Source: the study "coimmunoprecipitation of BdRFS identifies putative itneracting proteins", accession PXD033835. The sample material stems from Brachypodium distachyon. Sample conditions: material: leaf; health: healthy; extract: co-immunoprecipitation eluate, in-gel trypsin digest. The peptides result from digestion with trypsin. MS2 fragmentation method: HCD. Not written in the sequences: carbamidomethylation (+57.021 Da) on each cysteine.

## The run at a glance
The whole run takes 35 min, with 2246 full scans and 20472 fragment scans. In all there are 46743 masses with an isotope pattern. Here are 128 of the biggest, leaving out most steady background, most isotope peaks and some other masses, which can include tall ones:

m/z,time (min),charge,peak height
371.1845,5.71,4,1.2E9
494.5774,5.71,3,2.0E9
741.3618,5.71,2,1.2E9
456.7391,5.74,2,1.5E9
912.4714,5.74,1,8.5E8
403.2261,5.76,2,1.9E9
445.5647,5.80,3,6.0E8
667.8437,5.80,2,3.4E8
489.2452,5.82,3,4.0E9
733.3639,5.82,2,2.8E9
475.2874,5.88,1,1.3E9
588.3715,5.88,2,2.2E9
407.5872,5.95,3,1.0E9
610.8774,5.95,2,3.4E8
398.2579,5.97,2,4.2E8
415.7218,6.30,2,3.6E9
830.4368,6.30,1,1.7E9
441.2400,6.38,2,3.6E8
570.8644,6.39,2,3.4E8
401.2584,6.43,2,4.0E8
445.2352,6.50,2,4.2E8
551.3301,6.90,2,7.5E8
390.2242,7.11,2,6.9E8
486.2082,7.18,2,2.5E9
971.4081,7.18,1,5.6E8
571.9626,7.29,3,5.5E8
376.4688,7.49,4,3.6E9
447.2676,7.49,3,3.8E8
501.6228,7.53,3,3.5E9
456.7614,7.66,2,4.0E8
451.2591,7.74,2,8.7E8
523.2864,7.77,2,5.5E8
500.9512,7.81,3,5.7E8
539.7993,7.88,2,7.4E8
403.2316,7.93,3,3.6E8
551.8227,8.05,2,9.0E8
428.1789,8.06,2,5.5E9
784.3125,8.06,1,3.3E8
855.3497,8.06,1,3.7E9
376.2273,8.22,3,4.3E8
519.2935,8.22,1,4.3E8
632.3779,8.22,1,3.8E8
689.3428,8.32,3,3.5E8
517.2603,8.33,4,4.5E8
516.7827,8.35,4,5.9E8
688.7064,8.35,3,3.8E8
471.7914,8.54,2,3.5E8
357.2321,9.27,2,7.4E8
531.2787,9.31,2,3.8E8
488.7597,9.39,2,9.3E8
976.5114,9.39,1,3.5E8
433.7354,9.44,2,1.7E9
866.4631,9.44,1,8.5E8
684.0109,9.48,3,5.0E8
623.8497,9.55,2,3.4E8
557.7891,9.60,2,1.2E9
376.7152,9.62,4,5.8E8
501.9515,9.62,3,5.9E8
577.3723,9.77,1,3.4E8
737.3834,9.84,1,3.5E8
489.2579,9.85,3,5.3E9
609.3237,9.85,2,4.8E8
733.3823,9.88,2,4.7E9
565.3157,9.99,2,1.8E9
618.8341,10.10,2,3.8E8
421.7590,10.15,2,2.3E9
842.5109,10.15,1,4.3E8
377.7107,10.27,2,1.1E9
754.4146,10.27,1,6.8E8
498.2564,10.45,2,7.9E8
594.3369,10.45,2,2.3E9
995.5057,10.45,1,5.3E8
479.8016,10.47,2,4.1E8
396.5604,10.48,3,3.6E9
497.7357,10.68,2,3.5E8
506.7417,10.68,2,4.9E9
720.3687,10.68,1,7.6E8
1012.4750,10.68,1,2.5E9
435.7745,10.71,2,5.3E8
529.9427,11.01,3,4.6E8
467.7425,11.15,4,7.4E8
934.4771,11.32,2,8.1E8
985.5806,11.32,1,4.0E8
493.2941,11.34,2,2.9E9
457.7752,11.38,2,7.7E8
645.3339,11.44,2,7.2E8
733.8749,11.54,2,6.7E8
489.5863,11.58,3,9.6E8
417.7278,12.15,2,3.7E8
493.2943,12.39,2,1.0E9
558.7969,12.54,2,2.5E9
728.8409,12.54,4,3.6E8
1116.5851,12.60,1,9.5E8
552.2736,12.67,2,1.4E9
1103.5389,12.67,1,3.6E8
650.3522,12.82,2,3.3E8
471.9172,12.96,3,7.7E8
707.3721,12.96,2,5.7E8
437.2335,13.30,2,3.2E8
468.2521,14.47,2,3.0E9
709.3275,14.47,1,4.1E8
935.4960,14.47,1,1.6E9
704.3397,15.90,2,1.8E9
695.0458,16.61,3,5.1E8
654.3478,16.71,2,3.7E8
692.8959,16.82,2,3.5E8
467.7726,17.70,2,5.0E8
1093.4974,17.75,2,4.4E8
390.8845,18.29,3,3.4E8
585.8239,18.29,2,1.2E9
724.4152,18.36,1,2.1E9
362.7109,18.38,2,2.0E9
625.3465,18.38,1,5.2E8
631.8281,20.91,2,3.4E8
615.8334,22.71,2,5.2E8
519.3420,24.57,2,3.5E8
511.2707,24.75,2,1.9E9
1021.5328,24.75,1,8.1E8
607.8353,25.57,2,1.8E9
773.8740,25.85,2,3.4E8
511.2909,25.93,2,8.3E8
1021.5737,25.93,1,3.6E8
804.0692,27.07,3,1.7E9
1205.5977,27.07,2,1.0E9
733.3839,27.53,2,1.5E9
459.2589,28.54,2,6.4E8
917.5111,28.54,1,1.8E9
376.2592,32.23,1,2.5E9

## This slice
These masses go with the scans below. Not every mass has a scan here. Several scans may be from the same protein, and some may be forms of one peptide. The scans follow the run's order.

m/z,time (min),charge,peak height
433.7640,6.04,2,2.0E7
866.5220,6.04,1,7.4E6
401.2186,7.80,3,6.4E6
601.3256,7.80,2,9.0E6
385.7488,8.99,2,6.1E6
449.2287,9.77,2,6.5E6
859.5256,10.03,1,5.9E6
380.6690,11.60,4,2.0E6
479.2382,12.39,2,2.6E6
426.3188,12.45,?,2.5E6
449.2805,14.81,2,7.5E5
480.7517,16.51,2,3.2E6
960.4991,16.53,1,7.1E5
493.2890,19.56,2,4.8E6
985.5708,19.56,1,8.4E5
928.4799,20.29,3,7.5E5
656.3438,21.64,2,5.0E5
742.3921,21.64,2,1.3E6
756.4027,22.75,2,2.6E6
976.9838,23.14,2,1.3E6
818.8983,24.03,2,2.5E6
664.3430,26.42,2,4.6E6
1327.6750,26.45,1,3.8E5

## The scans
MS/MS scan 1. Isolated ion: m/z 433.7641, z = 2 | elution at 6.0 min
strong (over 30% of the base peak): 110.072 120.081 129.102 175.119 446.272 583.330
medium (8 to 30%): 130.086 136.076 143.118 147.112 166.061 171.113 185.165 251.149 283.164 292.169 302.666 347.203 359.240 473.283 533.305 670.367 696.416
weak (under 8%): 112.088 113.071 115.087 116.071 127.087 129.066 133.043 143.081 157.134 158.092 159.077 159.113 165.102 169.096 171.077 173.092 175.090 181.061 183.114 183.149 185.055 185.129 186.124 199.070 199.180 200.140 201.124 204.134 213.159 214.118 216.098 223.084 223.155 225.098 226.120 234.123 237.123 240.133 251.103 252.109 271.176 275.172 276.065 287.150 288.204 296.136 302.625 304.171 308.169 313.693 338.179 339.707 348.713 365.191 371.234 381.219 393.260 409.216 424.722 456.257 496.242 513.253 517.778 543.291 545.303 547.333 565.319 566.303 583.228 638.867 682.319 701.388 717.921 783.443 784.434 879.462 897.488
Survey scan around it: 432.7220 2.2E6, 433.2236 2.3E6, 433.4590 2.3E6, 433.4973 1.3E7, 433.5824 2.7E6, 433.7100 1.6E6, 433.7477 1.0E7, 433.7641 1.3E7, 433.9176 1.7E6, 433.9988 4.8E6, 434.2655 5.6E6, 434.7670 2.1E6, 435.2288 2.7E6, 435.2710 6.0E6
Peak annotations:
175.119  y1
288.204  y2
359.240  y3
446.272  y4
583.330  y5
292.169  y5(2+)
696.416  y6
348.713  y6(2+)
171.113  b2
158.092  y1-NH3
271.176  y2-NH3
565.319  y5-H2O
566.303  y5-NH3
283.164  y5-H2O(2+)
339.707  y6-H2O(2+)
143.118  a2
157.134  int(AL-CO)
159.077  int(SA)
185.129  int(AL)
223.155  int(IH-CO)
225.098  int(HS)
251.149  int(IH)
296.136  int(HSA)
409.216  int(IHSA)
110.072  immonium H
112.088  immonium R-NH3
Peptide: GLIHSALR - 0.99
Protein: NADP-dependent oxidoreductase domain-containing protein (LOC100840746, I1HWN3)

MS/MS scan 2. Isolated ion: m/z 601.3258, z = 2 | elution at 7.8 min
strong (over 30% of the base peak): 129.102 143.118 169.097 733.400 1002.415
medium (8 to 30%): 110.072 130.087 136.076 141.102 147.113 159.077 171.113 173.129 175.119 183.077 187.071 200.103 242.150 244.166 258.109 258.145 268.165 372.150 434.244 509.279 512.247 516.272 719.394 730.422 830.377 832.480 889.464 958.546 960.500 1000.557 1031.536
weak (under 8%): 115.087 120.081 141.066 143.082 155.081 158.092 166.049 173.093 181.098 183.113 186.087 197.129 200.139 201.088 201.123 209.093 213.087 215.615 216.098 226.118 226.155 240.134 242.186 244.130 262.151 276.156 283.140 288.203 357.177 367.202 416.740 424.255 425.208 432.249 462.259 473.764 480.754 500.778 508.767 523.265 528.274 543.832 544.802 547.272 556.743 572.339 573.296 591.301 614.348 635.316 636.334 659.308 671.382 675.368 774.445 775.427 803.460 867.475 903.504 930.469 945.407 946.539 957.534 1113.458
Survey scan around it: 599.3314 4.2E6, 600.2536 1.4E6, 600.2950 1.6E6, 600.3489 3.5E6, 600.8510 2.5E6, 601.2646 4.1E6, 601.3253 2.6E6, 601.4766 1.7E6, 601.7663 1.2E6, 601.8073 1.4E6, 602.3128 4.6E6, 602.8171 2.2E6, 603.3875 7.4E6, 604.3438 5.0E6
Peak annotations:
147.113  y1
276.156  y2
432.249  y4
547.272  y5
675.368  y6
889.464  y8
960.500  y9
480.754  y9(2+)
1031.536  y10
516.272  y10(2+)
171.113  b2
242.150  b3
528.274  b11(2+)
129.102  y1-H2O
130.087  y1-NH3
258.145  y2-H2O
143.118  a2
258.109  int(AAD)
357.177  int(AADV)
Peptide: GLAADVKDGVEK - 0.99
Protein: Uncharacterized protein (LOC100825889, I1J1M8)

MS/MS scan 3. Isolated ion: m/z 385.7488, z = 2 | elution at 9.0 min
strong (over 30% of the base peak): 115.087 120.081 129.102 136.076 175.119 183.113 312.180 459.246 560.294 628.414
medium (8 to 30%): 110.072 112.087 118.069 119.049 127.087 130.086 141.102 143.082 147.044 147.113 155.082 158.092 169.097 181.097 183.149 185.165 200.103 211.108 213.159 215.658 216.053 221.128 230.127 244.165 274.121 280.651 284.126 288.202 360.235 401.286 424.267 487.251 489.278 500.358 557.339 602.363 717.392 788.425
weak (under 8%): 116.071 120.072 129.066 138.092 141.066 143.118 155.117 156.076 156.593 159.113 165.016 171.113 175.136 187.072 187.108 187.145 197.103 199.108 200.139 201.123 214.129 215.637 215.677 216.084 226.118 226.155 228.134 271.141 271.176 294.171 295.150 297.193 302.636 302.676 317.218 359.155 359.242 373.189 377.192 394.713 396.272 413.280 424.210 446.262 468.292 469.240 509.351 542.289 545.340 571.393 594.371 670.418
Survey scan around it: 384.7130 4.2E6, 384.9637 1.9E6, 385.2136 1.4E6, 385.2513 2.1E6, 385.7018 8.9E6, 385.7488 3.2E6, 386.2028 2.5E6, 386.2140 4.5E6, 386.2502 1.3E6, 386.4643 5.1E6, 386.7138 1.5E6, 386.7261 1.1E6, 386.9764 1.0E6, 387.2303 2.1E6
Peak annotations:
175.119  y1
288.202  y2
401.286  y3
500.358  y4
571.393  y5
628.414  y6
143.082  b2
200.103  b3
271.141  b4
158.092  y1-NH3
271.176  y2-NH3
115.087  a2
112.087  immonium R-NH3
Peptide: AAGAVLLR - 0.99
Protein: TauD/TfdA-like domain-containing protein (LOC100843245, A0A0Q3JXA9)
Another precursor seems to contribute: KSVGDLGPADLEGKR [z=4] - y3 360.235, b5 487.251, y4 489.278, y5 602.363, y6 717.392, y7 788.425

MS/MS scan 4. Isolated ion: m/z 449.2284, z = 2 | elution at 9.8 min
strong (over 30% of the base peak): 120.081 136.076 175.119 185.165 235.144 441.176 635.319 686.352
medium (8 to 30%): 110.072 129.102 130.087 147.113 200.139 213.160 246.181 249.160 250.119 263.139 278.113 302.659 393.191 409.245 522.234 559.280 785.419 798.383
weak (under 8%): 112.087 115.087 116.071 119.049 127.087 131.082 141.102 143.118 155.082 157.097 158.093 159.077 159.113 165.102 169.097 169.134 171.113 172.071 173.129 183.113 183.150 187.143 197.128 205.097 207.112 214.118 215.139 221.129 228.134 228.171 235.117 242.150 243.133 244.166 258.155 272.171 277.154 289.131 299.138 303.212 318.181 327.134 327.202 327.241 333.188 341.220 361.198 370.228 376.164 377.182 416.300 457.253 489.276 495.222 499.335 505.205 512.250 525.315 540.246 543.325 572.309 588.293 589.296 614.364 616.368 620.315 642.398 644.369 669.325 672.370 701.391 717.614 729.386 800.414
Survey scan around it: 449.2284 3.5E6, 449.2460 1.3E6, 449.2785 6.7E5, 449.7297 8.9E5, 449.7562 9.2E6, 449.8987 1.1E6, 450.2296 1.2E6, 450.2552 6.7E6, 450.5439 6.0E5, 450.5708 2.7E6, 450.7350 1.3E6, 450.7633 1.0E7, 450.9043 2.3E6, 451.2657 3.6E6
Peak annotations:
175.119  y1
393.191  y3
522.234  y4
635.319  y5
798.383  y6
263.139  b2
158.093  y1-NH3
289.131  y2-NH3
376.164  y3-NH3
505.205  y4-NH3
235.144  a2
112.087  immonium R-NH3
136.076  immonium Y
Peptide: VYIESMR - 0.90
Protein: AB hydrolase-1 domain-containing protein (LOC100846080, A0A0Q3IZW1)

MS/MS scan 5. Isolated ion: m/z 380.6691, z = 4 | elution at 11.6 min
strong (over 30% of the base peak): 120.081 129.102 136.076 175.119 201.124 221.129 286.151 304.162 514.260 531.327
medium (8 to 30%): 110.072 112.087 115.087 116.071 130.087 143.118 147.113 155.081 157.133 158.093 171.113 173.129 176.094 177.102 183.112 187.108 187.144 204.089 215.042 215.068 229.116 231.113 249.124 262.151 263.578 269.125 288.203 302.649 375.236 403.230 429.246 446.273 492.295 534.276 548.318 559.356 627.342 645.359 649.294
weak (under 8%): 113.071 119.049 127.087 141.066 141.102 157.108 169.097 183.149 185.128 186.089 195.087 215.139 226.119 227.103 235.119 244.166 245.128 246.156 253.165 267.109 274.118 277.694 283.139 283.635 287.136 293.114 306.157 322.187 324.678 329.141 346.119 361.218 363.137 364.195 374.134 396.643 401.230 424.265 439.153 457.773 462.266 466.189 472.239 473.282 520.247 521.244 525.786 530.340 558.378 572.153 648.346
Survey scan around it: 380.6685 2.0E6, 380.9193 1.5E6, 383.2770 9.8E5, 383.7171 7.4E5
Peak annotations: -
Peptide: unassigned

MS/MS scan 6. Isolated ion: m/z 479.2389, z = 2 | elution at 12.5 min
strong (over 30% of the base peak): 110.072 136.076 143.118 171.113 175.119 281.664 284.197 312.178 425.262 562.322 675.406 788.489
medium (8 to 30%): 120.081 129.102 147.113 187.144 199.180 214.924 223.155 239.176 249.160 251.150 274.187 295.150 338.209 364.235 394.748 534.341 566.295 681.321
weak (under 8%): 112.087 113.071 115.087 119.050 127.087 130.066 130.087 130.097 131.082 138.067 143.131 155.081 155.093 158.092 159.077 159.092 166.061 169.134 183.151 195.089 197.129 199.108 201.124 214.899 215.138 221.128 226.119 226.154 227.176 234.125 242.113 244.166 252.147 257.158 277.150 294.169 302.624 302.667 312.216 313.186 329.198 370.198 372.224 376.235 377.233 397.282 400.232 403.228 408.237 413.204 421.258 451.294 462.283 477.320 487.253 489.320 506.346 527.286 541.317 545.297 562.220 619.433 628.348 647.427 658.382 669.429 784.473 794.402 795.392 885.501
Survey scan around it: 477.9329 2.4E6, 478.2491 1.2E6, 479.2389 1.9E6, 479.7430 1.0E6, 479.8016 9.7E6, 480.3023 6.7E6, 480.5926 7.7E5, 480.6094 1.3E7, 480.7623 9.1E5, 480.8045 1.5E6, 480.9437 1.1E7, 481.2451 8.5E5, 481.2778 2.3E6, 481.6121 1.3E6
Peak annotations:
175.119  y1
274.187  y2
403.228  y3
566.295  y4
681.321  y5
794.402  y6
277.150  b2
158.092  y1-NH3
257.158  y2-NH3
249.160  a2
112.087  immonium R-NH3
136.076  immonium Y
Peptide: YLDYEVR - 0.99
Protein: cysteine--tRNA ligase (LOC100837019, A0A0Q3EY75)

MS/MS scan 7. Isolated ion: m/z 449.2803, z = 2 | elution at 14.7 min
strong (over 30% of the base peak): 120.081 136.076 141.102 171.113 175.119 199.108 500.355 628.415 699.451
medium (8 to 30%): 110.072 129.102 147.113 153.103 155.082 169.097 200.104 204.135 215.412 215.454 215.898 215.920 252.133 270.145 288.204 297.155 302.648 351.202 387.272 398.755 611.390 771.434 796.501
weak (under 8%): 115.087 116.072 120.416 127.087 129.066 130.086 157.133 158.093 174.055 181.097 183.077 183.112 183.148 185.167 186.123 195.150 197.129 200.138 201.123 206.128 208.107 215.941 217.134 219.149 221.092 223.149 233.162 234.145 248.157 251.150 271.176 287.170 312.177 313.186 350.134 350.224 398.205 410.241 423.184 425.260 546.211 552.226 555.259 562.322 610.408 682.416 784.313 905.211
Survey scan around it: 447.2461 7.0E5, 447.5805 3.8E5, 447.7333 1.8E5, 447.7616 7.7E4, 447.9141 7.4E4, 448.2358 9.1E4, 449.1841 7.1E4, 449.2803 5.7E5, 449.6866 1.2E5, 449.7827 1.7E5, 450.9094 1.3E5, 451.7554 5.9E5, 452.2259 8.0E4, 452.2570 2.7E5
Peak annotations:
175.119  y1
288.204  y2
387.272  y3
500.355  y4
628.415  y5
699.451  y6
796.501  y7
398.755  y7(2+)
199.108  b2
270.145  b3
398.205  b4
158.093  y1-NH3
271.176  y2-NH3
611.390  y5-NH3
181.097  b2-H2O
252.133  b3-H2O
171.113  a2
141.102  int(PA-CO)
169.097  int(PA)
200.104  int(AQ)
297.155  int(PAQ)
313.186  int(AQL)
410.241  int(PAQL)
Peptide: TPAQLVLR - 0.99
Protein: NADP-dependent oxidoreductase domain-containing protein (LOC100840746, I1HWN3)

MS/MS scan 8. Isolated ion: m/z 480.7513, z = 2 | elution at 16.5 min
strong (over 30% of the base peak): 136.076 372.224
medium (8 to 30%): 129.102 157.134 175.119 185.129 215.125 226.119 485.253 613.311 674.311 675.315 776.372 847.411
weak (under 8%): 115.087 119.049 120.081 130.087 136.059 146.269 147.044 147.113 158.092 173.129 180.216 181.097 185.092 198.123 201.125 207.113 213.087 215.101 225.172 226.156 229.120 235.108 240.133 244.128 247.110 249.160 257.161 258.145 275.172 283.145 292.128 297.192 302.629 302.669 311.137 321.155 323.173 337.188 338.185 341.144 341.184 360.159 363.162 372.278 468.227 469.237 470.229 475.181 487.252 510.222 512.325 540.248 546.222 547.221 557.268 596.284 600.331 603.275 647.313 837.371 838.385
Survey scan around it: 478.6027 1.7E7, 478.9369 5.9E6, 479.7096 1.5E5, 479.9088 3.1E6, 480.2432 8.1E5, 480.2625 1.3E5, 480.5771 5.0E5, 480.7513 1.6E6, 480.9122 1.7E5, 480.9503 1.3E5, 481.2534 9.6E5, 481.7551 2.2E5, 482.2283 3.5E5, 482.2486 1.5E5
Peak annotations:
175.119  y1
338.185  y2
485.253  y3
613.311  y4
776.372  y5
847.411  y6
185.129  b2
158.092  y1-NH3
321.155  y2-NH3
468.227  y3-NH3
596.284  y4-NH3
157.134  a2
207.113  int(AY-CO)
235.108  int(AY)
283.145  int(FY-CO)
292.128  int(YQ)
311.137  int(FY)
120.081  immonium F
136.076  immonium Y
Peptide: IAYQFYR - 0.99
Protein: Photosystem I reaction center subunit II, chloroplastic (LOC100826210, I1GLW6)

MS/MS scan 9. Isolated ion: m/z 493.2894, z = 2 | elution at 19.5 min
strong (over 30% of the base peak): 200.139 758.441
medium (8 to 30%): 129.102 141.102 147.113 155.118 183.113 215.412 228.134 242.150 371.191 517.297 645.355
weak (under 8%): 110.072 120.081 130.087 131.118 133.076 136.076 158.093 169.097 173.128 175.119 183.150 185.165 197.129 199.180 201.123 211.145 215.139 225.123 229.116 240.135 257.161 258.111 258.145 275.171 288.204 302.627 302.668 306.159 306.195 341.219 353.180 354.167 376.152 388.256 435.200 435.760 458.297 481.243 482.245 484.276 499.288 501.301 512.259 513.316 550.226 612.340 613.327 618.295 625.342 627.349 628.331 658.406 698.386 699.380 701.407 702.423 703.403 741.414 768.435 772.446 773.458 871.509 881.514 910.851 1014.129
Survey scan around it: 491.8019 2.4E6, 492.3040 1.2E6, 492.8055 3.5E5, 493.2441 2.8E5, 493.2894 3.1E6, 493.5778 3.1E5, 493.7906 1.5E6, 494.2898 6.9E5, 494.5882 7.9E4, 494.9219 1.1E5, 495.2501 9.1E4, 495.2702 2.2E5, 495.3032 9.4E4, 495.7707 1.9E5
Peak annotations:
147.113  y1
275.171  y2
388.256  y3
517.297  y4
645.355  y5
758.441  y6
228.134  b2
341.219  b3
129.102  y1-H2O
130.087  y1-NH3
257.161  y2-H2O
258.145  y2-NH3
499.288  y4-H2O
627.349  y5-H2O
628.331  y5-NH3
741.414  y6-NH3
200.139  a2
242.150  int(LQ)
258.111  int(QE)
353.180  int(LQE-H2O)
371.191  int(LQE)
484.276  int(ILQE)
Peptide: NILQELQK - 0.99
Protein: 40S ribosomal protein S19 (LOC100831550, I1IIW0)

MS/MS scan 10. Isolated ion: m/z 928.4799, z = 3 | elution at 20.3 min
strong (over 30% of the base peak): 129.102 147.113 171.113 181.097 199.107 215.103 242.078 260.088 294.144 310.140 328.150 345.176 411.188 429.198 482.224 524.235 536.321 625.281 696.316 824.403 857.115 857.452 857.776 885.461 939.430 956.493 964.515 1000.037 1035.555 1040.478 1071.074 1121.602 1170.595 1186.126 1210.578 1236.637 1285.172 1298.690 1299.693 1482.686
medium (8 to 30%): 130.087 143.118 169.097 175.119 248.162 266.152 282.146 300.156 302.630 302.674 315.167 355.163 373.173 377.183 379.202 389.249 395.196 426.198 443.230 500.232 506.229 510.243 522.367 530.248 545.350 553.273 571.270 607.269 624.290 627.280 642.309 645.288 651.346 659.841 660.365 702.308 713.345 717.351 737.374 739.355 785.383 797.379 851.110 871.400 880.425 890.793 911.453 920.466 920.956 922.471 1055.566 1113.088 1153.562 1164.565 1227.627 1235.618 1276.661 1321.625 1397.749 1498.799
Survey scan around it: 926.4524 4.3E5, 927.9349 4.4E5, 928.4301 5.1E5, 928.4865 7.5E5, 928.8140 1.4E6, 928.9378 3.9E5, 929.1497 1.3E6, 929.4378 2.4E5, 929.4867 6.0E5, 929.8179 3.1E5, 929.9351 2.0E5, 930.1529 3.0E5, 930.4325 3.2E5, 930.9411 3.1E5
Peak annotations:
147.113  y1
389.249  y3
536.321  y4
651.346  y5
885.461  y7
443.230  y7(2+)
956.493  y8
1055.566  y9
1170.595  y10
1298.690  y11
1397.749  y12
1498.799  y13
964.515  y18(2+)
1000.037  y19(2+)
1035.555  y20(2+)
1071.074  y21(2+)
1121.602  y22(2+)
1186.126  y23(2+)
1236.637  y24(2+)
1285.172  y25(2+)
857.115  y25(3+)
890.793  y26(3+)
215.103  b2
129.102  y1-H2O
130.087  y1-NH3
1153.562  y10-NH3
1113.088  y22-NH3(2+)
1227.627  y24-H2O(2+)
1276.661  y25-NH3(2+)
294.144  b3-H2O
395.196  b4-H2O
524.235  b5-H2O
625.281  b6-H2O
696.316  b7-H2O
922.471  parent-H2O(3+)
282.146  int(TPT-H2O)
300.156  int(TPT)
310.140  int(PTE-H2O)
315.167  int(TAAA)
328.150  int(PTE)
373.173  int(ETAA)
429.198  int(TPTE)
571.270  int(PTETAA)
739.355  int(PHDFNK)
857.452  y25(3+) 13C
1299.693  y11 13C
Peptide: [Acetyl]-ATPTETAAAASSALTVKDVAPHDFNKK - 0.99
Protein: 40S ribosomal protein S19 (LOC100831550, I1IIW0)

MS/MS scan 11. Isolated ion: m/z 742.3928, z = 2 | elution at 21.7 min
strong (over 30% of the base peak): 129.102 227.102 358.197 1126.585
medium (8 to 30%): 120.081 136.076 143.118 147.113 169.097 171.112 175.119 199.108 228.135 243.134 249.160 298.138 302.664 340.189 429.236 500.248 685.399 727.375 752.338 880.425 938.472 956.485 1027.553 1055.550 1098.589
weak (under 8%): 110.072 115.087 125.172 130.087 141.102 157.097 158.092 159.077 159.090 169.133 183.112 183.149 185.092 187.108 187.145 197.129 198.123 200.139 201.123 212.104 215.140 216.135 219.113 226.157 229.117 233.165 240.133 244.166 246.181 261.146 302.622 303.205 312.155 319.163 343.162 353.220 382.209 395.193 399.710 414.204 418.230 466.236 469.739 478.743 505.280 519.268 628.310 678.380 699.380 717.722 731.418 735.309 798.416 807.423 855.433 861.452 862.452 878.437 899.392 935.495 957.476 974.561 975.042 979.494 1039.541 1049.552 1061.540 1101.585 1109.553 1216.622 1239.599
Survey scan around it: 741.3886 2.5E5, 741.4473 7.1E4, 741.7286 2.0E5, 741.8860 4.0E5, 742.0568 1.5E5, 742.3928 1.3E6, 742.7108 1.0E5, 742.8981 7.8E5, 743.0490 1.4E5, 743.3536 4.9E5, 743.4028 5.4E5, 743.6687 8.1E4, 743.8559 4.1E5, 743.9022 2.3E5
Peak annotations:
261.146  y2
358.197  y3
429.236  y4
500.248  b4
628.310  b5
727.375  b6
798.416  b7
399.710  b7(2+)
855.433  b8
956.485  b9
478.743  b9(2+)
1055.550  b10
1126.585  b11
243.134  y2-H2O
340.189  y3-H2O
938.472  b9-H2O
469.739  b9-H2O(2+)
519.268  b10-H2O(2+)
1109.553  b11-NH3
699.380  a6
1027.553  a10
1098.589  a11
228.135  int(VAG)
298.138  int(APE)
343.162  int(DQV)
Peptide: RDLDQVAGTVAPEI - 0.99
Protein: 40S ribosomal protein S19 (LOC100831550, I1IIW0)

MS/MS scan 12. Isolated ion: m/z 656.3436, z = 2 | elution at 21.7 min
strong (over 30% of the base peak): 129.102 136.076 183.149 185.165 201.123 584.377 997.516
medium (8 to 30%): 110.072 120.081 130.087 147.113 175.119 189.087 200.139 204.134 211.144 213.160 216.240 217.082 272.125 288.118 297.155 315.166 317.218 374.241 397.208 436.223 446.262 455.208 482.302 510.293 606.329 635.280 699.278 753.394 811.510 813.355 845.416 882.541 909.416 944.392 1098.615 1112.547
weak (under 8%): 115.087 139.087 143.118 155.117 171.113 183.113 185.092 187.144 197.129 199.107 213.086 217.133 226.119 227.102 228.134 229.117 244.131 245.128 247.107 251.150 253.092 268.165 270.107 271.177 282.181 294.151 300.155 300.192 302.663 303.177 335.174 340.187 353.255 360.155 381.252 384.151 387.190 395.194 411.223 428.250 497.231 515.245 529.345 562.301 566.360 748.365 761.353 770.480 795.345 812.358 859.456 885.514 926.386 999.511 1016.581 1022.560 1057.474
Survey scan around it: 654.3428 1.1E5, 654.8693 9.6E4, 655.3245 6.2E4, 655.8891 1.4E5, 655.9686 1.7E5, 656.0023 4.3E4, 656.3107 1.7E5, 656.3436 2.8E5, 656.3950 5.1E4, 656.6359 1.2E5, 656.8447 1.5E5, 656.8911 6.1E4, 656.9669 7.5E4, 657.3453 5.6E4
Peak annotations:
147.113  y1
204.134  y2
335.174  y3
436.223  y4
606.329  y6
753.394  y7
997.516  y9
1112.547  y10
200.139  b2
315.166  b3
129.102  y1-H2O
130.087  y1-NH3
183.113  b2-NH3
297.155  b3-H2O
395.194  b4-NH3
120.081  immonium F
Peptide: AKDPFFGLTMGK - 0.99
Protein: AB hydrolase-1 domain-containing protein (LOC100846080, A0A0Q3IZW1)

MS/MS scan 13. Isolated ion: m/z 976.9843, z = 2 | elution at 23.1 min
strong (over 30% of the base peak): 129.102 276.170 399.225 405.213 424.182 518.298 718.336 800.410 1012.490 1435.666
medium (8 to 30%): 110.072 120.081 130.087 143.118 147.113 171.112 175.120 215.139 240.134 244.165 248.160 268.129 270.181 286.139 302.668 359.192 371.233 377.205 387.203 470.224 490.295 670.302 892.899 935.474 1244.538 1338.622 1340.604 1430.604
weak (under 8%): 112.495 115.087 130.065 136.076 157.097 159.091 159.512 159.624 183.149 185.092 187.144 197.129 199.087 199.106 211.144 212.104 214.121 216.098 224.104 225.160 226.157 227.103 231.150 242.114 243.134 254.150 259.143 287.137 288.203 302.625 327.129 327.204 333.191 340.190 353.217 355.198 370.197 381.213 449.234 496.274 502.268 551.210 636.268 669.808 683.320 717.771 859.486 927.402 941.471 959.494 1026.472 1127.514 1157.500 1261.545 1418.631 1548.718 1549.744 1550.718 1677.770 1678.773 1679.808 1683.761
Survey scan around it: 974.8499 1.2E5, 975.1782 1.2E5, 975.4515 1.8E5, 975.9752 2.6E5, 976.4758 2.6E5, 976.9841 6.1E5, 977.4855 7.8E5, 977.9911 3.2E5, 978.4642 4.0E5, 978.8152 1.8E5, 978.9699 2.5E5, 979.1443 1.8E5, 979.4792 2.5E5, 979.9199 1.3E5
Peak annotations:
175.120  y1
288.203  y2
800.410  y5
1012.490  y7
1127.514  y8
1338.622  y10
669.808  y10(2+)
1435.666  y11
718.336  y11(2+)
276.170  b2
405.213  b3
518.298  b4
941.471  b8
1418.631  y11-NH3
259.143  b2-NH3
387.203  b3-H2O
183.149  int(LP-CO)
211.144  int(LP)
212.104  int(PN)
215.139  int(EL-CO)
243.134  int(EL)
327.129  int(PND)
424.182  int(PPND)
120.081  immonium F
136.076  immonium Y
159.091  immonium W
Peptide: FKELPPNDPDWYYIR - 0.99
Protein: 40S ribosomal protein S19 (LOC100831550, I1IIW0)

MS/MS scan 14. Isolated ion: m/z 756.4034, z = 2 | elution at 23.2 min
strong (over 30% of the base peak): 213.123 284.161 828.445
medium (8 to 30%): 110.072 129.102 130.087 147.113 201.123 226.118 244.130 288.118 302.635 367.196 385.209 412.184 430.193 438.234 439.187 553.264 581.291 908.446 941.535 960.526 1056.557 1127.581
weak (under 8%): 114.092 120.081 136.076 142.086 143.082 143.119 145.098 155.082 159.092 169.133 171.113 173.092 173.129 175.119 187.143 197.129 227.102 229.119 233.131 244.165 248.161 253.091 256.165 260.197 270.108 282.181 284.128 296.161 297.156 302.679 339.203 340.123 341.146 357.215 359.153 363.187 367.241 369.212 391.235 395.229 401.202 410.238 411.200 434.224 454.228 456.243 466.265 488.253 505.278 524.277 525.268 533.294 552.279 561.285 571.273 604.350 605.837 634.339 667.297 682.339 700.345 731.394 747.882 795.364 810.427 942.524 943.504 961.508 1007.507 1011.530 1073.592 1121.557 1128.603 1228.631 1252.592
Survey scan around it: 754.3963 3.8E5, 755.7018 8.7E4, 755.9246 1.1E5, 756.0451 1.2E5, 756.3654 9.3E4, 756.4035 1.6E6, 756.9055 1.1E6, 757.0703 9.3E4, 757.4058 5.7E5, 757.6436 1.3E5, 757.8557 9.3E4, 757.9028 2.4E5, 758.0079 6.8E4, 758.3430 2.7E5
Peak annotations:
147.113  y1
260.197  y2
391.235  y3
505.278  y4
604.350  y5
960.526  y8
1073.592  y9
605.837  y10(2+)
439.187  b4
552.279  b5
667.297  b6
795.364  b7
908.446  b8
1007.507  b9
1121.557  b10
561.285  b10(2+)
1252.592  b11
129.102  y1-H2O
130.087  y1-NH3
488.253  y4-NH3
942.524  y8-H2O
943.504  y8-NH3
1056.557  y9-NH3
284.128  b3-H2O
411.200  a4
747.882  parent-NH3(2+)
110.072  immonium H
Peptide: VSDHIDQIVNMIK - 0.99
Protein: cysteine--tRNA ligase (LOC100837019, A0A0Q3EY75)

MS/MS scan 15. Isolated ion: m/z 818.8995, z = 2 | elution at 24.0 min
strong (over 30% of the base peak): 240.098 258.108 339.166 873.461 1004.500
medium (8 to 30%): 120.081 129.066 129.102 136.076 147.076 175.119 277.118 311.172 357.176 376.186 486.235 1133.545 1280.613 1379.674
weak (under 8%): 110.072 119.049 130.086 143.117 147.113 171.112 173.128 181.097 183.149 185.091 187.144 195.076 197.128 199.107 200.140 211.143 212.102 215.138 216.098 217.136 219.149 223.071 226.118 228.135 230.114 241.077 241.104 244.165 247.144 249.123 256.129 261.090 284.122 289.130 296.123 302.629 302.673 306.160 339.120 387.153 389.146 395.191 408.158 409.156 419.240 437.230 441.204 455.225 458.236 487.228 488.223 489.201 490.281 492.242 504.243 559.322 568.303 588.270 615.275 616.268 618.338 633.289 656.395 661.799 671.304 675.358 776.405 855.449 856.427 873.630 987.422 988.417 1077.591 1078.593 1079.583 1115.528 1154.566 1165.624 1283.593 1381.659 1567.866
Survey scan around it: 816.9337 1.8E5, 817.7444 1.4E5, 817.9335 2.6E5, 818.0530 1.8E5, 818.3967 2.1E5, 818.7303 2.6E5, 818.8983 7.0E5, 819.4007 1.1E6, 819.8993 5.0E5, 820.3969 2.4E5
Peak annotations:
175.119  y1
306.160  y2
419.240  y3
490.281  y4
618.338  y6
675.358  y7
776.405  y8
873.461  y9
437.230  y9(2+)
1004.500  y10
1133.545  y11
1280.613  y12
1379.674  y13
258.108  b2
357.176  b3
504.243  b4
633.289  b5
289.130  y2-NH3
855.449  y9-H2O
856.427  y9-NH3
1115.528  y11-H2O
240.098  b2-H2O
241.077  b2-NH3
339.166  b3-H2O
486.235  b4-H2O
615.275  b5-H2O
616.268  b5-NH3
230.114  a2
129.066  int(GA)
171.112  int(PT-CO)
181.097  int(PT-H2O)
199.107  int(PT)
200.140  int(QV-CO)
216.098  int(TGG)
219.149  int(VF-CO)
228.135  int(QV)
247.144  int(VF)
249.123  int(FE-CO)
256.129  int(PTG)
261.090  int(EM)
277.118  int(FE)
376.186  int(VFE)
408.158  int(FEM)
455.225  int(PTGGAA)
120.081  immonium F
Peptide: EQVFEMPTGGAAIMR - 0.99
Protein: Photosystem I reaction center subunit II, chloroplastic (LOC100826210, I1GLW6)

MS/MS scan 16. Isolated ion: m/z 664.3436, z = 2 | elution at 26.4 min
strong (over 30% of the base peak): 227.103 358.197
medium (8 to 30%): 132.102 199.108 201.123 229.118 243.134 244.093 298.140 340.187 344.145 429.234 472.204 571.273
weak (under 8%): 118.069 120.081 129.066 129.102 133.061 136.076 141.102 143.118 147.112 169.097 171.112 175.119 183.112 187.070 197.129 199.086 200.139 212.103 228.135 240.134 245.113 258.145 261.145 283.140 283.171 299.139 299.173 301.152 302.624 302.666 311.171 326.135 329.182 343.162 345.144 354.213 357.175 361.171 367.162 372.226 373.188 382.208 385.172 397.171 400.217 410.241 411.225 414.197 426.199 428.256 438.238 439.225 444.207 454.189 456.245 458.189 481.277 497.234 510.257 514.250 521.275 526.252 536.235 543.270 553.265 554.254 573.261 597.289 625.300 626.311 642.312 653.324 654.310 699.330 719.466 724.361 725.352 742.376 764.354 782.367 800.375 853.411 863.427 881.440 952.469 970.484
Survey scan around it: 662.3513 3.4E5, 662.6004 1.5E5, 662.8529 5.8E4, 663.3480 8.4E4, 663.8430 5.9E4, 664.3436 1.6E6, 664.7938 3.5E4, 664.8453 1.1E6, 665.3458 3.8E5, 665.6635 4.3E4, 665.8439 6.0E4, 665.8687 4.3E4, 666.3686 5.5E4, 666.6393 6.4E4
Relative to scan 11, this peptide measures about 156.10 Da lighter. Shared peaks include scan 11's y2, y3 and y4. Moved by the same mass: that scan's b4 to 344.145 (b3 here), b5 to 472.204 (b4 here), b6 to 571.273 (b5 here), b7 to 642.312 (b6 here), b8 to 699.330 (b7 here).
Peak annotations:
132.102  y1
261.145  y2
358.197  y3
429.234  y4
229.118  b2
344.145  b3
472.204  b4
571.273  b5
642.312  b6
699.330  b7
800.375  b8
970.484  b10
243.134  y2-H2O
340.187  y3-H2O
411.225  y4-H2O
326.135  b3-H2O
454.189  b4-H2O
553.265  b5-H2O
782.367  b8-H2O
881.440  b9-H2O
952.469  b10-H2O
201.123  a2
444.207  a4
129.066  int(AG)
141.102  int(AP-CO)
143.118  int(VA-CO)
169.097  int(AP)
171.112  int(VA)
199.108  int(PE-CO)
200.139  int(QV-CO)
227.103  int(PE)
228.135  int(QV)
240.134  int(GTV-H2O)
244.093  int(DQ)
258.145  int(GTV)
298.140  int(APE)
299.173  int(QVA)
329.182  int(VAGT)
343.162  int(DQV)
357.175  int(LDQ)
414.197  int(DQVA)
456.245  int(LDQV)
Peptide: DLDQVAGTVAPEI - 0.99
Protein: 40S ribosomal protein S19 (LOC100831550, I1IIW0)

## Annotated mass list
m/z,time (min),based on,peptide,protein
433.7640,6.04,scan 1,GLIHSALR,NADP-dependent oxidoreductase domain-containing protein (I1HWN3)
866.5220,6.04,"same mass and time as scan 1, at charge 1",GLIHSALR,NADP-dependent oxidoreductase domain-containing protein (I1HWN3)
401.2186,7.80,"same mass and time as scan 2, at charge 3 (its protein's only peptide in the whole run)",GLAADVKDGVEK,Uncharacterized protein (I1J1M8) (rests on one peptide)
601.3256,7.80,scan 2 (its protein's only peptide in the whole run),GLAADVKDGVEK,Uncharacterized protein (I1J1M8) (rests on one peptide)
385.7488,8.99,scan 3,AAGAVLLR,TauD/TfdA-like domain-containing protein (A0A0Q3JXA9)
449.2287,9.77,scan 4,VYIESMR,AB hydrolase-1 domain-containing protein (A0A0Q3IZW1)
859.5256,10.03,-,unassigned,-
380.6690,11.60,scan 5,unassigned,-
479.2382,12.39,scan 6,YLDYEVR,cysteine--tRNA ligase (A0A0Q3EY75)
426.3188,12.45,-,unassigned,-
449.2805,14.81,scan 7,TPAQLVLR,NADP-dependent oxidoreductase domain-containing protein (I1HWN3)
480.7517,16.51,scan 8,IAYQFYR,"Photosystem I reaction center subunit II, chloroplastic (I1GLW6)"
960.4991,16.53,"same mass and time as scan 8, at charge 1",IAYQFYR,"Photosystem I reaction center subunit II, chloroplastic (I1GLW6)"
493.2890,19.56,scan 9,NILQELQK,40S ribosomal protein S19 (I1IIW0)
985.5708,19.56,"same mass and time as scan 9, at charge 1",NILQELQK,40S ribosomal protein S19 (I1IIW0)
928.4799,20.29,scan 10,[Acetyl]-ATPTETAAAASSALTVKDVAPHDFNKK,40S ribosomal protein S19 (I1IIW0)
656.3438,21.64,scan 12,AKDPFFGLTMGK,AB hydrolase-1 domain-containing protein (A0A0Q3IZW1)
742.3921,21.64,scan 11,RDLDQVAGTVAPEI,40S ribosomal protein S19 (I1IIW0)
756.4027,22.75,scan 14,VSDHIDQIVNMIK,cysteine--tRNA ligase (A0A0Q3EY75)
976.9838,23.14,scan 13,FKELPPNDPDWYYIR,40S ribosomal protein S19 (I1IIW0)
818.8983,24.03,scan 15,EQVFEMPTGGAAIMR,"Photosystem I reaction center subunit II, chloroplastic (I1GLW6)"
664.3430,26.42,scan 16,DLDQVAGTVAPEI,40S ribosomal protein S19 (I1IIW0)
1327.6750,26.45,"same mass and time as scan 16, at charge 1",DLDQVAGTVAPEI,40S ribosomal protein S19 (I1IIW0)

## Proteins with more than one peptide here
- Scans 1 and 7: 2 peptides of NADP-dependent oxidoreductase domain-containing protein (LOC100840746, I1HWN3). These scans cover residues 32-39 and 246-253 of its 313 residues.
- Scans 4 and 12: 2 peptides of AB hydrolase-1 domain-containing protein (LOC100846080, A0A0Q3IZW1). These scans cover residues 90-101 and 305-311 of its 378 residues.
- Scans 6 and 14: 2 peptides of cysteine--tRNA ligase (LOC100837019, A0A0Q3EY75). These scans cover residues 124-130 and 182-194 of its 567 residues.
- Scans 8 and 15: 2 peptides of Photosystem I reaction center subunit II, chloroplastic (LOC100826210, I1GLW6). These scans cover residues 103-117 and 144-150 of its 204 residues.
- Scans 9, 10, 11, 13 and 16: 5 peptides of 40S ribosomal protein S19 (LOC100831550, I1IIW0). These scans cover residues 2-28, 53-67, 113-120 and 140-153 of its 153 residues.